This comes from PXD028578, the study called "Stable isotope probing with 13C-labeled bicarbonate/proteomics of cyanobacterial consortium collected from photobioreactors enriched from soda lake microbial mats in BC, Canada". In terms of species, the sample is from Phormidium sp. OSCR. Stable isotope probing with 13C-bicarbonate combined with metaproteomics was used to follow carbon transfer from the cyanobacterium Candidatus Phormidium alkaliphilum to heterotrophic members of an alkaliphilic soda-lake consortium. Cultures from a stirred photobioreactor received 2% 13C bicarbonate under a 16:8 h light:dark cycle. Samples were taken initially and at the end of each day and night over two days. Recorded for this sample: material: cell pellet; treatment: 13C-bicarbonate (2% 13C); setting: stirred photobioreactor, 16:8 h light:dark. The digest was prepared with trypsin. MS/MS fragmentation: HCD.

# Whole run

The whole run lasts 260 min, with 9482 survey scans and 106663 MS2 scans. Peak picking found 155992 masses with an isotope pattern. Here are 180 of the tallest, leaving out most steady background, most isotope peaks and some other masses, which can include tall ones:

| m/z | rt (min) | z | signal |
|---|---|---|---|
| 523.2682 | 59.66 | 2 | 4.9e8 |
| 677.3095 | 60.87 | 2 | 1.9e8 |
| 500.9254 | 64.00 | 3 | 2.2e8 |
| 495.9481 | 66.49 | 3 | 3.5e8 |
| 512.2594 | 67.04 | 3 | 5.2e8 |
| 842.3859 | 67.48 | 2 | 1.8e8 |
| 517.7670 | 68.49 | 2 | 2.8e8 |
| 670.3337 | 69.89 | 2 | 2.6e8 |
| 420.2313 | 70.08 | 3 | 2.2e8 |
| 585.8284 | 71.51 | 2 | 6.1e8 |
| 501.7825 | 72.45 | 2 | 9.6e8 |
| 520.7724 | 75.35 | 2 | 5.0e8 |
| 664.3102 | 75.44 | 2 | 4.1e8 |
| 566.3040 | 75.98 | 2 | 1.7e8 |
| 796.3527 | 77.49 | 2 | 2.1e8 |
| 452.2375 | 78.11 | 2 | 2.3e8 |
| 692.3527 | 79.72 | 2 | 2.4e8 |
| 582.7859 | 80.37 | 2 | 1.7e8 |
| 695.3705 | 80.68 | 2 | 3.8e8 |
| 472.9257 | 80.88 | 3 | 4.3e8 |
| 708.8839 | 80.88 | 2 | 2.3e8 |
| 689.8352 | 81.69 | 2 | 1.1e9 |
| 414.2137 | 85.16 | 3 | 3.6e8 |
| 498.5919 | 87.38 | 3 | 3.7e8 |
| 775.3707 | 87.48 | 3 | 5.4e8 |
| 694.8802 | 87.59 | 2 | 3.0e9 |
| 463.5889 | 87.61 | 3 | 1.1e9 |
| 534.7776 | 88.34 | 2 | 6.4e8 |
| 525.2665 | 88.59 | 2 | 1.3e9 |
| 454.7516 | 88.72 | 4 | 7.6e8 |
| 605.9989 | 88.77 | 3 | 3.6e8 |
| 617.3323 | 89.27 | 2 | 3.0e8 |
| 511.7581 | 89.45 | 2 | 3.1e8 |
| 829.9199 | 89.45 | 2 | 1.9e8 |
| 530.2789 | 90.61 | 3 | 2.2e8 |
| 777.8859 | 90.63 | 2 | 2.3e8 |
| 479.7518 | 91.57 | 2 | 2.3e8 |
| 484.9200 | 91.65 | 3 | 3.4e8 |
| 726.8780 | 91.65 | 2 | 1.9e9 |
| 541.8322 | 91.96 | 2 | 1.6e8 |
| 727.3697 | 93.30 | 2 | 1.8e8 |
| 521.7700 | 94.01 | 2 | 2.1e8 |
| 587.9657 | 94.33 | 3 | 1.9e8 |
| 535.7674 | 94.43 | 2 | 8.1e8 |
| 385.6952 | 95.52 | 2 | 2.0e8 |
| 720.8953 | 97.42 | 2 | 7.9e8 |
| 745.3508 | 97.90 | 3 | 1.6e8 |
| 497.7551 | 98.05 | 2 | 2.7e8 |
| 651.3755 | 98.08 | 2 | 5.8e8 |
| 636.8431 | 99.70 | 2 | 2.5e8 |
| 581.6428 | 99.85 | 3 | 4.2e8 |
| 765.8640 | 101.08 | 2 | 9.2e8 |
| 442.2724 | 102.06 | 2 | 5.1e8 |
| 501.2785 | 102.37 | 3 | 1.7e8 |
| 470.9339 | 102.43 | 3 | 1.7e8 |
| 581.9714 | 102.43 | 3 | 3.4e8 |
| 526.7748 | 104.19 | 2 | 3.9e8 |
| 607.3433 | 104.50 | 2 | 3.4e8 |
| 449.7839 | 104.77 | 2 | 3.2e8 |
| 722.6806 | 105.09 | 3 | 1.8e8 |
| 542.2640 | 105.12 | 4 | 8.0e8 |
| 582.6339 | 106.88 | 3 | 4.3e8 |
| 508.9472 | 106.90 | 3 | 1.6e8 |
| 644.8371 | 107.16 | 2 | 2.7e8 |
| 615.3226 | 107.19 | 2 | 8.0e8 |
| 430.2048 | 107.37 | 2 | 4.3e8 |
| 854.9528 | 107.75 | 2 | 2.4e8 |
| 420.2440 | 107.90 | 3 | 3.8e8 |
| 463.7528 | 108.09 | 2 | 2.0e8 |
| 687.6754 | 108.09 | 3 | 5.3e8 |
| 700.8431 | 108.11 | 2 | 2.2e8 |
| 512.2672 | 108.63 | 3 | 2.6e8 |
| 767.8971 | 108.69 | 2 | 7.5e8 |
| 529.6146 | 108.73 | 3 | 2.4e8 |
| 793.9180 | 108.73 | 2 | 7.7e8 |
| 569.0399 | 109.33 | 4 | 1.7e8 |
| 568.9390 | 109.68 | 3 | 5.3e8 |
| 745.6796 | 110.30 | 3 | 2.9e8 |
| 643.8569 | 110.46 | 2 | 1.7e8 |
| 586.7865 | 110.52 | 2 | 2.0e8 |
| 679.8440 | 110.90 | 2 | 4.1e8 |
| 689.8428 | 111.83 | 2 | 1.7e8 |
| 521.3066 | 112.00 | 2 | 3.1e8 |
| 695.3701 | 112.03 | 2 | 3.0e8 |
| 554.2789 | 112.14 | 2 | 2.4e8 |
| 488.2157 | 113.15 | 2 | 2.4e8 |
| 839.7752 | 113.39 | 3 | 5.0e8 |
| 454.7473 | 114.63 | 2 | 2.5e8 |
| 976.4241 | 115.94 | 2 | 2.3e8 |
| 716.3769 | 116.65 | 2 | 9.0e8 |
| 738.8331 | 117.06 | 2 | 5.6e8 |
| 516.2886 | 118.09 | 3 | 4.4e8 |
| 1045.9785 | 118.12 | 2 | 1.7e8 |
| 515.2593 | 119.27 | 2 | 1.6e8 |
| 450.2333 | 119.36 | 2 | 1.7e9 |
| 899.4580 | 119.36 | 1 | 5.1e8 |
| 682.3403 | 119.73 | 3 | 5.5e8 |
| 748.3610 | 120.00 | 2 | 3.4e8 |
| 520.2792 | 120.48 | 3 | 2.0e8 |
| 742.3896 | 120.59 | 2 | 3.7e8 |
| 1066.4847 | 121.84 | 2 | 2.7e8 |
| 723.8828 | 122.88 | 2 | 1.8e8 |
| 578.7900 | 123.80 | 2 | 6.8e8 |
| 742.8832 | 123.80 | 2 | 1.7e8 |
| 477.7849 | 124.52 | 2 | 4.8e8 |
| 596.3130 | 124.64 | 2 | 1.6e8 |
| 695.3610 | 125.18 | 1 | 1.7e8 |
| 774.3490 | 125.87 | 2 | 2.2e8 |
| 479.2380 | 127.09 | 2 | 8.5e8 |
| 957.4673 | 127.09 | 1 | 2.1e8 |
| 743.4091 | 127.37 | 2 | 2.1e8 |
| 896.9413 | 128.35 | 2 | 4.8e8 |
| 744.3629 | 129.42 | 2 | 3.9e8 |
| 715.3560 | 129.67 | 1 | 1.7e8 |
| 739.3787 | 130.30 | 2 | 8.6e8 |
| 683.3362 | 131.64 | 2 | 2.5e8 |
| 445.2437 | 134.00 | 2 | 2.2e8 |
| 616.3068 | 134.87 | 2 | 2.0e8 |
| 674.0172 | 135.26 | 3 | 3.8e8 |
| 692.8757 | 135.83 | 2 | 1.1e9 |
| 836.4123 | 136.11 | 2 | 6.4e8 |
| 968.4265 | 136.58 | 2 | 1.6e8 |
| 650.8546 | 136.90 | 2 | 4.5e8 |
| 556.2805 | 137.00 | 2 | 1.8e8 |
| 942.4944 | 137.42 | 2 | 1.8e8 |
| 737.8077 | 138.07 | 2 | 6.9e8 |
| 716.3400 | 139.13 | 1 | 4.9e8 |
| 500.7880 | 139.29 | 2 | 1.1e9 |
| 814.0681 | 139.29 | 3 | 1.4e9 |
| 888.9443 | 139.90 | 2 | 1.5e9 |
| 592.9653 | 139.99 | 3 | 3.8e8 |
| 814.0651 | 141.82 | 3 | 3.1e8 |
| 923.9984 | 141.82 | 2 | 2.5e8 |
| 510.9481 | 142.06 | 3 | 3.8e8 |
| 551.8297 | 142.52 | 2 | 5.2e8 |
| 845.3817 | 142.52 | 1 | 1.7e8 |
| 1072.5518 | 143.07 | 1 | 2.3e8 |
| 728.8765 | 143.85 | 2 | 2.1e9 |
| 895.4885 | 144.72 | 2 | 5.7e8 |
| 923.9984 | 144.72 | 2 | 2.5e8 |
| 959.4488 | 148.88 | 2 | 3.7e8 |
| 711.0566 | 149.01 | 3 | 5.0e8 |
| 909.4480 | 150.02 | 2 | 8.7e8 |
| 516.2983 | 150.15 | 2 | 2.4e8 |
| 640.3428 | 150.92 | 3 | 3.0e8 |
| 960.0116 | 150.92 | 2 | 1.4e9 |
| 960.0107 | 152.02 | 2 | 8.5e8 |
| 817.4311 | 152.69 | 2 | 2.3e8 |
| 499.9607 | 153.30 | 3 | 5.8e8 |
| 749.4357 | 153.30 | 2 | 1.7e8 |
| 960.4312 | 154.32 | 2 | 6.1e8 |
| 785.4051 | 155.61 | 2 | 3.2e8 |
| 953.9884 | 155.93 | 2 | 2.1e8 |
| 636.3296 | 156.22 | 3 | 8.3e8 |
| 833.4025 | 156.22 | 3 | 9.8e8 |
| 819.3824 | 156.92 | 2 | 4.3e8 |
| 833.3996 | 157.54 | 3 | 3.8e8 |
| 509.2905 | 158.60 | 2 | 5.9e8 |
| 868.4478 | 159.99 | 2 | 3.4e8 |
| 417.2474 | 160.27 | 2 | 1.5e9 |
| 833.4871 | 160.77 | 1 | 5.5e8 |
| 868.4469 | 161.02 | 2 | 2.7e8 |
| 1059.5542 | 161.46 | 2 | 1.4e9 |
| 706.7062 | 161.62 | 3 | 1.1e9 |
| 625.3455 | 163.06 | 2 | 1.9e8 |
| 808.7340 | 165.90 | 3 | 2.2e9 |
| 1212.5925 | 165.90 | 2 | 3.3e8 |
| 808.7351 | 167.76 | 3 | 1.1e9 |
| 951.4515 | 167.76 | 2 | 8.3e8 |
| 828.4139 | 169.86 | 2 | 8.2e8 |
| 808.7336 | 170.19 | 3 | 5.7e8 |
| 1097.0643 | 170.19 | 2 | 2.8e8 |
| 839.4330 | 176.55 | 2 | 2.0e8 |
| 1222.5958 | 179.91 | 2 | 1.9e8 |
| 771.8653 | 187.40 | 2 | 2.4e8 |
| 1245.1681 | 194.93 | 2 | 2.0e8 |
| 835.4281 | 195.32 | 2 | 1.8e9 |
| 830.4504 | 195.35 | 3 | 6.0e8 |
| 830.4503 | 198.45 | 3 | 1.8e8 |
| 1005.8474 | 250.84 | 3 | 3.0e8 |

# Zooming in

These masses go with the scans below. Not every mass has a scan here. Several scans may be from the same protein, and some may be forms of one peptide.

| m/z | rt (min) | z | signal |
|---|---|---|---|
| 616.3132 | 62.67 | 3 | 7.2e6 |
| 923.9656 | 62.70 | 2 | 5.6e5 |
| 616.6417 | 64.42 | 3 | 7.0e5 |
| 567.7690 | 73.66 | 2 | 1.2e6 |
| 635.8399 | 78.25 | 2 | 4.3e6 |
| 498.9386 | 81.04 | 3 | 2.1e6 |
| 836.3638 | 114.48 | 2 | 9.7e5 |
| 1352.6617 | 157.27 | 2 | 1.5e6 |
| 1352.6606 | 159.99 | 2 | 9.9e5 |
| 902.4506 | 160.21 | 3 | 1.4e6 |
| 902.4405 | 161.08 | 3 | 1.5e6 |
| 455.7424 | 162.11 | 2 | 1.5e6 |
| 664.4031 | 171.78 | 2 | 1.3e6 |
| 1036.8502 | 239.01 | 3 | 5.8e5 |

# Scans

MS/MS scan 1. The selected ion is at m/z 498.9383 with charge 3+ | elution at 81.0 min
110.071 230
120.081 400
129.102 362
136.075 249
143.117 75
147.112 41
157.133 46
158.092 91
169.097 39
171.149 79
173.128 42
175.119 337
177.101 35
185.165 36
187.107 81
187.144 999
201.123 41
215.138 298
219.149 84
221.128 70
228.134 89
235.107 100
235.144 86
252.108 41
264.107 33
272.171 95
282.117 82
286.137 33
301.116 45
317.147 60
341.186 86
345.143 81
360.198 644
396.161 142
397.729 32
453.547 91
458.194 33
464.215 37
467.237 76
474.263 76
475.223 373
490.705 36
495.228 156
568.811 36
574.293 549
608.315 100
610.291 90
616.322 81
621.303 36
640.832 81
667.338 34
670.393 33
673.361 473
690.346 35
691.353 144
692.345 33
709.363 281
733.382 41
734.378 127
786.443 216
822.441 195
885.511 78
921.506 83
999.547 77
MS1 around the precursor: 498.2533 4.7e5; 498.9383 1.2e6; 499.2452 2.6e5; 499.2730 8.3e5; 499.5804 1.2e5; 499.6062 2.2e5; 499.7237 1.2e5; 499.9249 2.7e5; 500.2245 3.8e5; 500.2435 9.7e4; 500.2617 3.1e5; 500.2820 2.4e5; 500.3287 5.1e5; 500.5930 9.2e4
Candidates, best first:
1. TLSGHNVLVVDGQR (99%)
Marked peaks: 110.071 H immonium | 158.092 y1-NH3 | 173.128 LS-CO internal | 175.119 y1 | 187.144 a2 | 201.123 LS internal | 215.138 b2 | 252.108 HN internal | 264.107 SGH-H2O internal | 282.117 SGH internal | 360.198 y3 | 396.161 SGHN internal | 458.194 y4-NH3 | 475.223 y4 | 568.811 y10^2+ | 574.293 y5 | 610.291 b6 | 640.832 y12^2+ | 673.361 y6 | 691.353 b7-H2O | 709.363 b7 | 786.443 y7 | 822.441 b8 | 885.511 y8 | 921.506 b9 | 999.547 y9

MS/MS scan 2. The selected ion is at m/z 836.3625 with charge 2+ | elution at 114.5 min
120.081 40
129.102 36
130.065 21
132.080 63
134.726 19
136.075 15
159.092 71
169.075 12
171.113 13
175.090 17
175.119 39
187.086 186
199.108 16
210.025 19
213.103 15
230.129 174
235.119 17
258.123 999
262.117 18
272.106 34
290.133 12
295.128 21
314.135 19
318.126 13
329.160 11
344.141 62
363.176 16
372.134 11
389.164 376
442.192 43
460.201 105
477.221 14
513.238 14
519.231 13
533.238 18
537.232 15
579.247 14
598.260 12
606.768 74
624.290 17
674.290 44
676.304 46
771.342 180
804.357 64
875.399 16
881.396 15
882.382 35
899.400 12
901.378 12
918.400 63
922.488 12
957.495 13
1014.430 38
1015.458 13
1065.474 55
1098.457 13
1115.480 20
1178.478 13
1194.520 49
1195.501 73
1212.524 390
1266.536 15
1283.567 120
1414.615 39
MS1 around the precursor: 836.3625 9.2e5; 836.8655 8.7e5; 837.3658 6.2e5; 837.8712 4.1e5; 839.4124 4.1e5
Candidates, best first:
1. AWMAPTDQPHQNFE (99%)
Marked peaks: 120.081 F immonium | 159.092 W immonium | 171.113 PT-CO internal | 199.108 PT internal | 230.129 a2 | 235.119 PH internal | 258.123 b2 | 262.117 NF internal | 290.133 WM-CO internal | 295.128 y2 | 314.135 PTD internal | 318.126 WM internal | 363.176 QPH internal | 389.164 b3 | 442.192 b4-H2O | 460.201 b4 | 477.221 PHQN internal | 537.232 y4 | 598.260 y10-NH3^2+ | 606.768 y10^2+ | 624.290 PHQNF internal | 674.290 y5 | 676.304 PTDQPH internal | 771.342 y6 | 881.396 y7-H2O | 882.382 y7-NH3 | 899.400 y7 | 901.378 b8 | 1014.430 y8 | 1098.457 y9-NH3 | 1115.480 y9 | 1194.520 y10-H2O | 1195.501 y10-NH3 | 1212.524 y10 | 1266.536 y11-NH3 | 1283.567 y11 | 1414.615 y12

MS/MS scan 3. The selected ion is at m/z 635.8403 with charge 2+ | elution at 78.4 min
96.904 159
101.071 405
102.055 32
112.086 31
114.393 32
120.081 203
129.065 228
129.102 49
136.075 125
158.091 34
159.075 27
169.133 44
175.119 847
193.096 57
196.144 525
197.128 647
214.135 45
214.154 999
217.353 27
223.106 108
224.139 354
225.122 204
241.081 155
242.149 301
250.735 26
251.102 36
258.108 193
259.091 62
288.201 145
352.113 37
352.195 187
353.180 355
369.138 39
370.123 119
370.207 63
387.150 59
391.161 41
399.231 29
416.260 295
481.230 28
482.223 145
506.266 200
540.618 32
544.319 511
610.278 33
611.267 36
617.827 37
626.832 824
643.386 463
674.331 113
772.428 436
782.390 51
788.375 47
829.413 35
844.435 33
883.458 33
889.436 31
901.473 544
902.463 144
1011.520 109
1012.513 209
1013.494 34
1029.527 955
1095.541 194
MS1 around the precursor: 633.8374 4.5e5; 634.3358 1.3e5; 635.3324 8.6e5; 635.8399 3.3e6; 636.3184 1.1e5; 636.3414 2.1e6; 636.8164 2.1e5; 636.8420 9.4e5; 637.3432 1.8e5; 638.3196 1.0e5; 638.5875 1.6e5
Candidates, best first:
1. QIQEEVQQIR (99%)
Marked peaks: 101.071 a1 | 102.055 E immonium | 112.086 R-NH3 immonium | 158.091 y1-NH3 | 175.119 y1 | 214.154 a2 | 224.139 b2-H2O | 225.122 b2-NH3 | 241.081 EE-H2O internal | 242.149 b2 | 258.108 QE internal | 259.091 EE internal | 288.201 y2 | 352.195 b3-H2O | 353.180 b3-NH3 | 369.138 QEE-H2O internal | 370.207 b3 | 387.150 QEE internal | 399.231 y3-NH3 | 416.260 y3 | 482.223 b4-NH3 | 506.266 y8-H2O^2+ | 544.319 y4 | 610.278 b5-H2O | 611.267 b5-NH3 | 626.832 prec-H2O^2+ | 643.386 y5 | 772.428 y6 | 883.458 y7-H2O | 901.473 y7 | 1011.520 y8-H2O | 1029.527 y8

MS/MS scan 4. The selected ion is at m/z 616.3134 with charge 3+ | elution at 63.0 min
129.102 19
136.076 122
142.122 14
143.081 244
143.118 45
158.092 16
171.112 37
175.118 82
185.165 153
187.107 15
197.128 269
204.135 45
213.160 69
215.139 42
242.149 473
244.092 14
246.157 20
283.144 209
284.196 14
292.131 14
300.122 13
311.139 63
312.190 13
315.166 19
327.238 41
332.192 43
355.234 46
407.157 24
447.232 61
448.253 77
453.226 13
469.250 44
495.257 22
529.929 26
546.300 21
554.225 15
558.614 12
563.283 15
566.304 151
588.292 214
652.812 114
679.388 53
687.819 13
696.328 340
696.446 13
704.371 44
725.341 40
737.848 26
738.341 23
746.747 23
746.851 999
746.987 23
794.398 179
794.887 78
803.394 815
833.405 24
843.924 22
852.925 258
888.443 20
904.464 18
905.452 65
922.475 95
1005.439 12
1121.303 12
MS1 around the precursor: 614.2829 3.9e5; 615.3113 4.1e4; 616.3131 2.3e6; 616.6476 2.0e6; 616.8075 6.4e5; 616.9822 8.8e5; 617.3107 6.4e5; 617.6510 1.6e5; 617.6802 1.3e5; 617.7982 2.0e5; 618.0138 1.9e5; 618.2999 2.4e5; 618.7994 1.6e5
Candidates, best first:
1. AAVLTSEGERESAVNSAR (99%)
Marked peaks: 143.081 b2 | 143.118 AV-CO internal | 158.092 y1-NH3 | 171.112 AV internal | 175.118 y1 | 185.165 VL-CO internal | 197.128 LT-H2O internal | 213.160 VL internal | 215.139 LT internal | 242.149 b3 | 246.157 y2 | 284.196 AVL internal | 327.238 a4 | 355.234 b4 | 447.232 y4 | 495.257 y9^2+ | 546.300 y5 | 563.283 b11-H2O^2+ | 588.292 y11^2+ | 652.812 y12^2+ | 687.819 y13-NH3^2+ | 696.328 y13^2+ | 704.371 y7 | 737.848 y14-H2O^2+ | 738.341 y14-NH3^2+ | 746.851 y14^2+ | 794.887 y15-NH3^2+ | 803.394 y15^2+ | 833.405 y8 | 843.924 y16-H2O^2+ | 852.925 y16^2+ | 888.443 y17^2+

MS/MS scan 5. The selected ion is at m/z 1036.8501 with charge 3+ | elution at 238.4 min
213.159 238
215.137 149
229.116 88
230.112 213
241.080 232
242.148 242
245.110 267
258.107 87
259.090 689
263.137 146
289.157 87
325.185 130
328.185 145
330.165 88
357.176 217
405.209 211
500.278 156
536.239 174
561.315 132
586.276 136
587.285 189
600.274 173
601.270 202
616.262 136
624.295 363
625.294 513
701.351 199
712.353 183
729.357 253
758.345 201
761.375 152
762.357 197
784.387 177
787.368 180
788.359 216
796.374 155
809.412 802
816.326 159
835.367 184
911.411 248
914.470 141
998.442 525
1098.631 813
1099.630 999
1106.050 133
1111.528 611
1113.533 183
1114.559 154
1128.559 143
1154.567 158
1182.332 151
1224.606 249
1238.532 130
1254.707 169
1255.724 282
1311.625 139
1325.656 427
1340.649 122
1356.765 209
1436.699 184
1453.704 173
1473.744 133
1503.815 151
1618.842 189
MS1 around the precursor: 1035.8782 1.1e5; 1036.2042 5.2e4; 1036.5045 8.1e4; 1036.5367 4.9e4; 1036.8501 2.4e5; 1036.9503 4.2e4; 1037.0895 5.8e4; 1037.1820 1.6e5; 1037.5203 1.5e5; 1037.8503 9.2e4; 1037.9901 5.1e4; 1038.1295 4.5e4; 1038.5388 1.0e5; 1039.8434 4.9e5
Candidates, best first:
1. VMQKEIGKPDN[+0.9840]ATEIQTLLSDFLEEMK (75%)
2. VMQ[+0.9840]KEIGKPDNATEIQTLLSDFLEEMK (5%)
Localization is not certain.
Marked peaks for the leading candidate: 536.239 y4 | 796.374 y6 | 911.411 y7 | 998.442 y8 | 1111.528 y9 | 1224.606 y10 | 1311.625 y23^2+ | 1325.656 y11 | 1436.699 y12-NH3 | 1453.704 y12

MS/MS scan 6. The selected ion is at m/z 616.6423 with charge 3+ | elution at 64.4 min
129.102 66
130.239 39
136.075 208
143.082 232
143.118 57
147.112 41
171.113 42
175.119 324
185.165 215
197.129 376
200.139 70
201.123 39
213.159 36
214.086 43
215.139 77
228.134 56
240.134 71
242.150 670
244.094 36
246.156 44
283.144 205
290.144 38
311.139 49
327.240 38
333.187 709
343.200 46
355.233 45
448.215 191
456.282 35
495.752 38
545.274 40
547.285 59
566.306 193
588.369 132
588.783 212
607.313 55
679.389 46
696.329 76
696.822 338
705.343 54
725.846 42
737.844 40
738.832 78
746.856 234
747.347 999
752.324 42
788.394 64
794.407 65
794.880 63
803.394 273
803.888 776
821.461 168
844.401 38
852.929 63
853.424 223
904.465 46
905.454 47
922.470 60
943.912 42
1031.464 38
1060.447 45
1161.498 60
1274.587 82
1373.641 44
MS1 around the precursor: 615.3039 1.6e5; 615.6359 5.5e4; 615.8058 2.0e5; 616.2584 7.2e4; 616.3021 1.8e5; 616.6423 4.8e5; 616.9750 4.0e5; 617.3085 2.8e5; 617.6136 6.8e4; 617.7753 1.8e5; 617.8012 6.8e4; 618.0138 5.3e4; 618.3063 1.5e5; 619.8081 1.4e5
Against scan 4, this peptide measures about 0.99 Da heavier. The peaks in common include scan 4's b2, b3, b4, y1 and y2. Shifted by that mass, divided by the ion's charge: scan 4's y4 to 448.215, y5 to 547.285, y9^2+ to 495.752, y11^2+ to 588.783, y13^2+ to 696.822.
Candidates, best first:
1. AAVLTSEGERESAVN[+0.9840]SAR (99%)
Marked peaks: 143.082 b2 | 143.118 AV-CO internal | 171.113 AV internal | 175.119 y1 | 185.165 VL-CO internal | 197.129 LT-H2O internal | 213.159 VL internal | 215.139 LT internal | 242.150 b3 | 246.156 y2 | 327.240 a4 | 333.187 y3 | 355.233 b4 | 448.215 y4 | 456.282 b5 | 495.752 y9^2+ | 547.285 y5 | 588.783 y11^2+ | 696.822 y13^2+ | 738.832 y14-NH3^2+ | 747.347 y14^2+ | 794.880 y15-H2O^2+ | 803.888 y15^2+ | 853.424 y16^2+

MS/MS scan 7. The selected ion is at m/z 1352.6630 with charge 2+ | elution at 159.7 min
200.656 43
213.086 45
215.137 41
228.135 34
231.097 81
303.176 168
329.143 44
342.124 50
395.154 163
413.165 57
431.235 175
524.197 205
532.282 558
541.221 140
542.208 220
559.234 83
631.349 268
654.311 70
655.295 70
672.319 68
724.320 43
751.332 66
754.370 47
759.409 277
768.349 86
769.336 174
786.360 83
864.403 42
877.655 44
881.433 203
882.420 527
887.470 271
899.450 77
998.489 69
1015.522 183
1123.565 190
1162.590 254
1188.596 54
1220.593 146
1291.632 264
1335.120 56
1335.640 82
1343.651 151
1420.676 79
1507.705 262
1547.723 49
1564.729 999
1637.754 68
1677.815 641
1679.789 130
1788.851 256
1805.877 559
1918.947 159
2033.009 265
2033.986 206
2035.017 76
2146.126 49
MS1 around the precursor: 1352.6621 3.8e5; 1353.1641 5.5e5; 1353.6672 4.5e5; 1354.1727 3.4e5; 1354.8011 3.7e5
Candidates, best first:
1. QAETELNIQLGSEEFQQQVTQQR (99%)
Marked peaks: 213.086 ET-H2O internal | 228.135 LN internal | 231.097 ET internal | 303.176 y2 | 329.143 b3 | 413.165 b4-NH3 | 431.235 y3 | 532.282 y4 | 541.221 b5-H2O | 542.208 b5-NH3 | 559.234 b5 | 631.349 y5 | 654.311 b6-H2O | 655.295 b6-NH3 | 672.319 b6 | 754.370 y12^2+ | 759.409 y6 | 768.349 b7-H2O | 769.336 b7-NH3 | 786.360 b7 | 881.433 b8-H2O | 882.420 b8-NH3 | 887.470 y7 | 899.450 b8 | 998.489 y8-NH3 | 1015.522 y8 | 1123.565 b10-NH3 | 1162.590 y9 | 1188.596 y20^2+ | 1291.632 y10 | 1343.651 prec-H2O^2+ | 1420.676 y11 | 1507.705 y12 | 1547.723 y13-NH3 | 1564.729 y13 | 1677.815 y14 | 1788.851 y15-NH3 | 1805.877 y15 | 1918.947 y16 | 2033.009 y17

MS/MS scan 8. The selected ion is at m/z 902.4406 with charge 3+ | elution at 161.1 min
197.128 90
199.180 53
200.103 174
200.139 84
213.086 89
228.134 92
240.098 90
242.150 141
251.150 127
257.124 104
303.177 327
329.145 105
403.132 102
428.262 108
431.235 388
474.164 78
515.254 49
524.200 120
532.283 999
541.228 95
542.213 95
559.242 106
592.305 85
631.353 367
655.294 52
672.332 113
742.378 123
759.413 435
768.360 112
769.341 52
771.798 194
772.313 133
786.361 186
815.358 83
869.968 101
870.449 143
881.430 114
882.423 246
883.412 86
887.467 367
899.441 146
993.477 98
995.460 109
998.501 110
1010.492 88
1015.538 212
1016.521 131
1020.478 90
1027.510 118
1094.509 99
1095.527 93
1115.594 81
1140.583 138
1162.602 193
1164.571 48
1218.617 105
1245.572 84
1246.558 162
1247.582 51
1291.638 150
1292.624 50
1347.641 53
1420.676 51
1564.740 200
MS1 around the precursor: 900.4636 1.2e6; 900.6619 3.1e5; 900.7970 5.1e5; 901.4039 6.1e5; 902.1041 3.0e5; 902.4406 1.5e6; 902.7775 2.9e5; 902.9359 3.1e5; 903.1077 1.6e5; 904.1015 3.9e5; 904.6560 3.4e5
Candidates, best first:
1. QAETELNIQLGSEEFQQQVTQQR picked at isotope +1 (98%)
Marked peaks: 200.103 b2 | 200.139 LN-CO internal | 228.134 LN internal | 242.150 IQ internal | 257.124 QQ internal | 303.177 y2 | 329.145 b3 | 431.235 y3 | 515.254 y4-NH3 | 532.283 y4 | 541.228 b5-H2O | 542.213 b5-NH3 | 559.242 b5 | 631.353 y5 | 655.294 b6-NH3 | 672.332 b6 | 742.378 y6-NH3 | 759.413 y6 | 768.360 b7-H2O | 769.341 b7-NH3 | 786.361 b7 | 870.449 y7-NH3 | 881.430 b8-H2O | 882.423 b8-NH3 | 887.467 y7 | 899.441 b8 | 998.501 y8-NH3 | 1010.492 b9-NH3 | 1015.538 y8 | 1027.510 b9 | 1140.583 b10 | 1162.602 y9 | 1291.638 y10 | 1420.676 y11 | 1564.740 y13

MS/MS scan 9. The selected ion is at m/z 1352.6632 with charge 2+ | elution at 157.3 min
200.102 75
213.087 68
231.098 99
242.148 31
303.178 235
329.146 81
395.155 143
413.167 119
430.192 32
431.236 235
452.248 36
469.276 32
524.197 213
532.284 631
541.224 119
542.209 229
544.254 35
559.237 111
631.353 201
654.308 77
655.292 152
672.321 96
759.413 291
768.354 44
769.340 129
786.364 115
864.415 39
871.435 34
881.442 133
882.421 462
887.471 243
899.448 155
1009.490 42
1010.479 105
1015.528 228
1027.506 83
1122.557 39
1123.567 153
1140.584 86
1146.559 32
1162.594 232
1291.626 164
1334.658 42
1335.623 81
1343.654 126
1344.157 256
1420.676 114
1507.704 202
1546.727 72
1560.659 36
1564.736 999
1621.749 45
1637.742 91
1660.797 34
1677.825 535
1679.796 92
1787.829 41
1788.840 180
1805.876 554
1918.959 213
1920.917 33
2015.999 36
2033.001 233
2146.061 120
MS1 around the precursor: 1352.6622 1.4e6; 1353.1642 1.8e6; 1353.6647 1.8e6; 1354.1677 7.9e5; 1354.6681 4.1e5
The same precursor as scan 7, but 2 min earlier. Recurring here: scan 7's y10, y11, y12, y13, y14, y15, y16 and y17.
Candidates, best first:
1. QAETELNIQLGSEEFQQQVTQQR (99%)
Marked peaks: 200.102 b2 | 213.087 ET-H2O internal | 231.098 ET internal | 242.148 IQ internal | 303.178 y2 | 329.146 b3 | 413.167 b4-NH3 | 430.192 b4 | 431.236 y3 | 469.276 LNIQ internal | 532.284 y4 | 541.224 b5-H2O | 542.209 b5-NH3 | 559.237 b5 | 631.353 y5 | 654.308 b6-H2O | 655.292 b6-NH3 | 672.321 b6 | 759.413 y6 | 768.354 b7-H2O | 769.340 b7-NH3 | 786.364 b7 | 881.442 b8-H2O | 882.421 b8-NH3 | 887.471 y7 | 899.448 b8 | 1009.490 b9-H2O | 1010.479 b9-NH3 | 1015.528 y8 | 1027.506 b9 | 1123.567 b10-NH3 | 1140.584 b10 | 1162.594 y9 | 1291.626 y10 | 1343.654 prec-H2O^2+ | 1344.157 prec-NH3^2+ | 1420.676 y11 | 1507.704 y12 | 1546.727 y13-H2O | 1564.736 y13 | 1660.797 y14-NH3 | 1677.825 y14 | 1788.840 y15-NH3 | 1805.876 y15 | 1918.959 y16 | 2033.001 y17

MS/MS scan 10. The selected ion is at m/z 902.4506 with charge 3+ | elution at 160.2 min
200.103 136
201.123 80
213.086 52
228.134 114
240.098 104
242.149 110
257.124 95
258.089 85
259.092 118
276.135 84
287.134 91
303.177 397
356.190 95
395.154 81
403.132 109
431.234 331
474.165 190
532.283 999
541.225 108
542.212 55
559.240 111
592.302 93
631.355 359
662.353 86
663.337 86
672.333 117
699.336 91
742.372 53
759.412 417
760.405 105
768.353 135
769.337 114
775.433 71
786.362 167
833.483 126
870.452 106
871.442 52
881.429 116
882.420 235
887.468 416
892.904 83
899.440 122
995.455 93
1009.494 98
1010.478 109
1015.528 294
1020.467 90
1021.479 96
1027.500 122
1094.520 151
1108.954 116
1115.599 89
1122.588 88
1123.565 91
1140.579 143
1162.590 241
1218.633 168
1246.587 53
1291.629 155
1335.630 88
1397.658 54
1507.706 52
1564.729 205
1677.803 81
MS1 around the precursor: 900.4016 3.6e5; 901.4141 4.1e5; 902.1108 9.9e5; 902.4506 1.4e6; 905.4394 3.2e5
Candidates, best first:
1. QAETELNIQLGSEEFQQQVTQQR picked at isotope +1 (90%)
Marked peaks: 200.103 b2 | 201.123 VT internal | 228.134 LN internal | 242.149 IQ internal | 257.124 QQ internal | 259.092 EE internal | 276.135 FQ internal | 303.177 y2 | 356.190 NIQ internal | 431.234 y3 | 532.283 y4 | 541.225 b5-H2O | 542.212 b5-NH3 | 559.240 b5 | 631.355 y5 | 742.372 y6-NH3 | 759.412 y6 | 768.353 b7-H2O | 769.337 b7-NH3 | 786.362 b7 | 870.452 y7-NH3 | 881.429 b8-H2O | 882.420 b8-NH3 | 887.468 y7 | 899.440 b8 | 1009.494 b9-H2O | 1010.478 b9-NH3 | 1015.528 y8 | 1027.500 b9 | 1122.588 b10-H2O | 1123.565 b10-NH3 | 1140.579 b10 | 1162.590 y9 | 1291.629 y10 | 1507.706 y12 | 1564.729 y13 | 1677.803 y14

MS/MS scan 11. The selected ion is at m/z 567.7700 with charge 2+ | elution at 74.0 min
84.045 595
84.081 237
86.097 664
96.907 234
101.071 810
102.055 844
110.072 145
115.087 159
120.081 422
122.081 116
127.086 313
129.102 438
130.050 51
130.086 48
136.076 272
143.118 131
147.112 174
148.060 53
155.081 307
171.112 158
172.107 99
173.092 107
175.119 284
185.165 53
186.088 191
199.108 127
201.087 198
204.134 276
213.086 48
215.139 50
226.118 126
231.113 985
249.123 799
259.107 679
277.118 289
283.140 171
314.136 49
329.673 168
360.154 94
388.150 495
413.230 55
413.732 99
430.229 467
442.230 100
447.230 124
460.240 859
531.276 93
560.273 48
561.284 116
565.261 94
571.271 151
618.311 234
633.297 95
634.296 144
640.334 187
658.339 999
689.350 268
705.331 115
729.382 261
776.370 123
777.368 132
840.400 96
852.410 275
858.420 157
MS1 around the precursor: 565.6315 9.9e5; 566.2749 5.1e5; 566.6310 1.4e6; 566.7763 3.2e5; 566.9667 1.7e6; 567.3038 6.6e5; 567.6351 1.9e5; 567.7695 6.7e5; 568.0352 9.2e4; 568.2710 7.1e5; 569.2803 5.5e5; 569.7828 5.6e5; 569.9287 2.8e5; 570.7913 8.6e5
Candidates, best first:
1. EFEAPTPSEK (99%)
Marked peaks: 84.045 E-H2O immonium | 84.081 K-NH3 immonium | 102.055 a1 | 120.081 F immonium | 129.102 y1-H2O | 130.086 y1-NH3 | 147.112 y1 | 249.123 a2 | 259.107 b2-H2O | 277.118 b2 | 314.136 PSE internal | 329.673 y6^2+ | 388.150 b3-H2O | 442.230 y4-H2O | 460.240 y4 | 561.284 y5 | 640.334 y6-H2O | 658.339 y6 | 729.382 y7 | 858.420 y8

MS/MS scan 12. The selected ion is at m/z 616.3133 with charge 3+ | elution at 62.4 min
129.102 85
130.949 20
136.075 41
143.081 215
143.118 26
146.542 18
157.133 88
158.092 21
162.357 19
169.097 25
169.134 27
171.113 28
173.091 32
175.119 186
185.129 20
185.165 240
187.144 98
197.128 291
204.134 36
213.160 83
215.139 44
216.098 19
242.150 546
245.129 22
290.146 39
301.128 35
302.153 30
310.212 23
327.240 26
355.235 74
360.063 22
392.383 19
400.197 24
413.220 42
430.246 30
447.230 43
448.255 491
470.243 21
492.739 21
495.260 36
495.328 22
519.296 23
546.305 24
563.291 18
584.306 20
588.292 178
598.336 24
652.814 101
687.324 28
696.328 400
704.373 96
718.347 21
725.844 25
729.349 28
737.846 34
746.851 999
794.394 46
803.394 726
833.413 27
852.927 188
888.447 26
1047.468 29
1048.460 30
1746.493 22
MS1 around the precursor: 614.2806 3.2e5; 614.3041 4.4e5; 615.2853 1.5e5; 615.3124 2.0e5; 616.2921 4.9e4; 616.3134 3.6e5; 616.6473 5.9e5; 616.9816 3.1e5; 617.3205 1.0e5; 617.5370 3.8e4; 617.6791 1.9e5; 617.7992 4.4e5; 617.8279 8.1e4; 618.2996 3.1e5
The same precursor as scan 4. Shared peaks include scan 4's y9^2+, y11^2+, y12^2+, y13^2+, y14^2+, y15^2+, y16^2+ and y17^2+.
Candidates, best first:
1. AAVLTSEGERESAVNSAR (99%)
Marked peaks: 143.081 b2 | 143.118 AV-CO internal | 158.092 y1-NH3 | 171.113 AV internal | 175.119 y1 | 185.165 VL-CO internal | 187.144 LT-CO internal | 197.128 LT-H2O internal | 213.160 VL internal | 215.139 LT internal | 242.150 b3 | 327.240 a4 | 355.235 b4 | 447.230 y4 | 495.260 y9^2+ | 546.305 y5 | 588.292 y11^2+ | 652.814 y12^2+ | 687.324 y13-H2O^2+ | 696.328 y13^2+ | 704.373 y7 | 737.846 y14-H2O^2+ | 746.851 y14^2+ | 794.394 y15-H2O^2+ | 803.394 y15^2+ | 833.413 y8 | 852.927 y16^2+ | 888.447 y17^2+

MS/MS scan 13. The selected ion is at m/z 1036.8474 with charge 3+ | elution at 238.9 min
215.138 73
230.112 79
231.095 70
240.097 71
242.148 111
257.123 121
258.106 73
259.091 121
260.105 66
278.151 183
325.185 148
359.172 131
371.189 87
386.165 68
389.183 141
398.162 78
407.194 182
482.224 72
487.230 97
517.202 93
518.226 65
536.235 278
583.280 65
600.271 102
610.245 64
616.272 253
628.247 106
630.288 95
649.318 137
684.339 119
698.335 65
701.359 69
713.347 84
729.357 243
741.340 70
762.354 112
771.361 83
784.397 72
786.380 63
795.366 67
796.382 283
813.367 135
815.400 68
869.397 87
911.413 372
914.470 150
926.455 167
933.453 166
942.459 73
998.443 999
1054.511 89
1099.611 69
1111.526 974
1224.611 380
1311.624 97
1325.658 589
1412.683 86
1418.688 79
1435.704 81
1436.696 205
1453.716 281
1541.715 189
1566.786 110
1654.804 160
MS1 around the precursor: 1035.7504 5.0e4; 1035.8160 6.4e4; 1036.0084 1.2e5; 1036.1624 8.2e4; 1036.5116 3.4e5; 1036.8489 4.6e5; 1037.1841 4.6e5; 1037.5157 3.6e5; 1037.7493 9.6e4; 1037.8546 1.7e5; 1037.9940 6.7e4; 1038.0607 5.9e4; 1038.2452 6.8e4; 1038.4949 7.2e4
Candidates, best first: unassigned

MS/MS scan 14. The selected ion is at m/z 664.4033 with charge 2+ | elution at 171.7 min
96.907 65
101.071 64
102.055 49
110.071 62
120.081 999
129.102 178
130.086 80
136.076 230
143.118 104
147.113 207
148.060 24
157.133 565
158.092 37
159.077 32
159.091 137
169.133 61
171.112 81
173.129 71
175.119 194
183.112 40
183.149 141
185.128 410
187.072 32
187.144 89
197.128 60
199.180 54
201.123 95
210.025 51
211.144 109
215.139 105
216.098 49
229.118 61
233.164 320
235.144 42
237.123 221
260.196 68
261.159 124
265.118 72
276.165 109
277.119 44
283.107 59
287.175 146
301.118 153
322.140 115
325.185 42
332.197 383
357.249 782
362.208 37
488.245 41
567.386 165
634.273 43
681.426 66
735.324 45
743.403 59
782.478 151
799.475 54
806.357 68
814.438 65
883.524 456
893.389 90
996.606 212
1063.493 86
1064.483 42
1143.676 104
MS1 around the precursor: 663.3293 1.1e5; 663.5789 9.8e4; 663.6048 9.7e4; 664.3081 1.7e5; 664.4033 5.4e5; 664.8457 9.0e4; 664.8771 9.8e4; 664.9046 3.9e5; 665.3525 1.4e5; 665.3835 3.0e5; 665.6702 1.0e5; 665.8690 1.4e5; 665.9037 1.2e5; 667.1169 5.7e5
Candidates, best first:
1. ALFLTTNPIPLK (99%)
Marked peaks: 120.081 F immonium | 129.102 y1-H2O | 130.086 y1-NH3 | 147.113 y1 | 157.133 a2 | 183.149 PI-CO internal | 185.128 b2 | 187.144 LT-CO internal | 197.128 LT-H2O internal | 211.144 PI internal | 215.139 LT internal | 216.098 TN internal | 233.164 LF-CO internal | 260.196 y2 | 261.159 LF internal | 325.185 NPI internal | 332.197 b3 | 357.249 y3 | 362.208 FLT internal | 567.386 y5 | 681.426 y6 | 743.403 b7-H2O | 782.478 y7 | 883.524 y8 | 996.606 y9 | 1143.676 y10

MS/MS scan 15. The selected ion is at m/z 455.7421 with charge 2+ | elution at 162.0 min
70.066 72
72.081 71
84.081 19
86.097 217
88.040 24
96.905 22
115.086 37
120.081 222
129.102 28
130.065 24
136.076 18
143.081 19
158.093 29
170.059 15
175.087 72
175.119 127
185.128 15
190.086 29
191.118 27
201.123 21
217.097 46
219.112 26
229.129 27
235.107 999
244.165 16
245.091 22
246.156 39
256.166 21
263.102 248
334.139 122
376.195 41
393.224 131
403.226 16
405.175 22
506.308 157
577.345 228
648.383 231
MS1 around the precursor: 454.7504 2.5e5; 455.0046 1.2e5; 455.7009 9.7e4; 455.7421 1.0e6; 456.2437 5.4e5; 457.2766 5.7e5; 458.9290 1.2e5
Candidates, best first:
1. DFAALFAR (99%)
Marked peaks: 86.097 L/I immonium | 88.040 a1 | 115.086 AA-CO internal | 120.081 F immonium | 143.081 AA internal | 158.093 y1-NH3 | 175.119 y1 | 185.128 AL internal | 191.118 FA-CO internal | 219.112 FA internal | 229.129 y2-NH3 | 235.107 a2 | 245.091 b2-H2O | 246.156 y2 | 256.166 AAL internal | 263.102 b2 | 334.139 b3 | 376.195 y3-NH3 | 393.224 y3 | 405.175 b4 | 506.308 y4 | 577.345 y5 | 648.383 y6

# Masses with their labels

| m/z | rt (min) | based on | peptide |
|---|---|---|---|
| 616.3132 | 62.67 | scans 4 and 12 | AAVLTSEGERESAVNSAR |
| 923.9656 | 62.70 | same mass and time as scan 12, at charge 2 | AAVLTSEGERESAVNSAR |
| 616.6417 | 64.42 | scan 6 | AAVLTSEGERESAVN[+0.9840]SAR |
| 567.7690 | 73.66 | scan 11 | EFEAPTPSEK |
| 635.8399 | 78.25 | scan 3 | QIQEEVQQIR |
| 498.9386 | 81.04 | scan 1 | TLSGHNVLVVDGQR |
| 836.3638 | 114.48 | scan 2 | AWMAPTDQPHQNFE |
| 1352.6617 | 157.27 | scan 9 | QAETELNIQLGSEEFQQQVTQQR |
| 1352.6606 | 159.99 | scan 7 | QAETELNIQLGSEEFQQQVTQQR |
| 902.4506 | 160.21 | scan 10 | QAETELNIQLGSEEFQQQVTQQR picked at isotope +1 |
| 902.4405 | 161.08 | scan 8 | QAETELNIQLGSEEFQQQVTQQR picked at isotope +1 |
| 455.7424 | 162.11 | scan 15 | DFAALFAR |
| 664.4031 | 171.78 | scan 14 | ALFLTTNPIPLK |
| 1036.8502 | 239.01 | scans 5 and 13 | VMQKEIGKPDN[+0.9840]ATEIQTLLSDFLEEMK (uncertain) |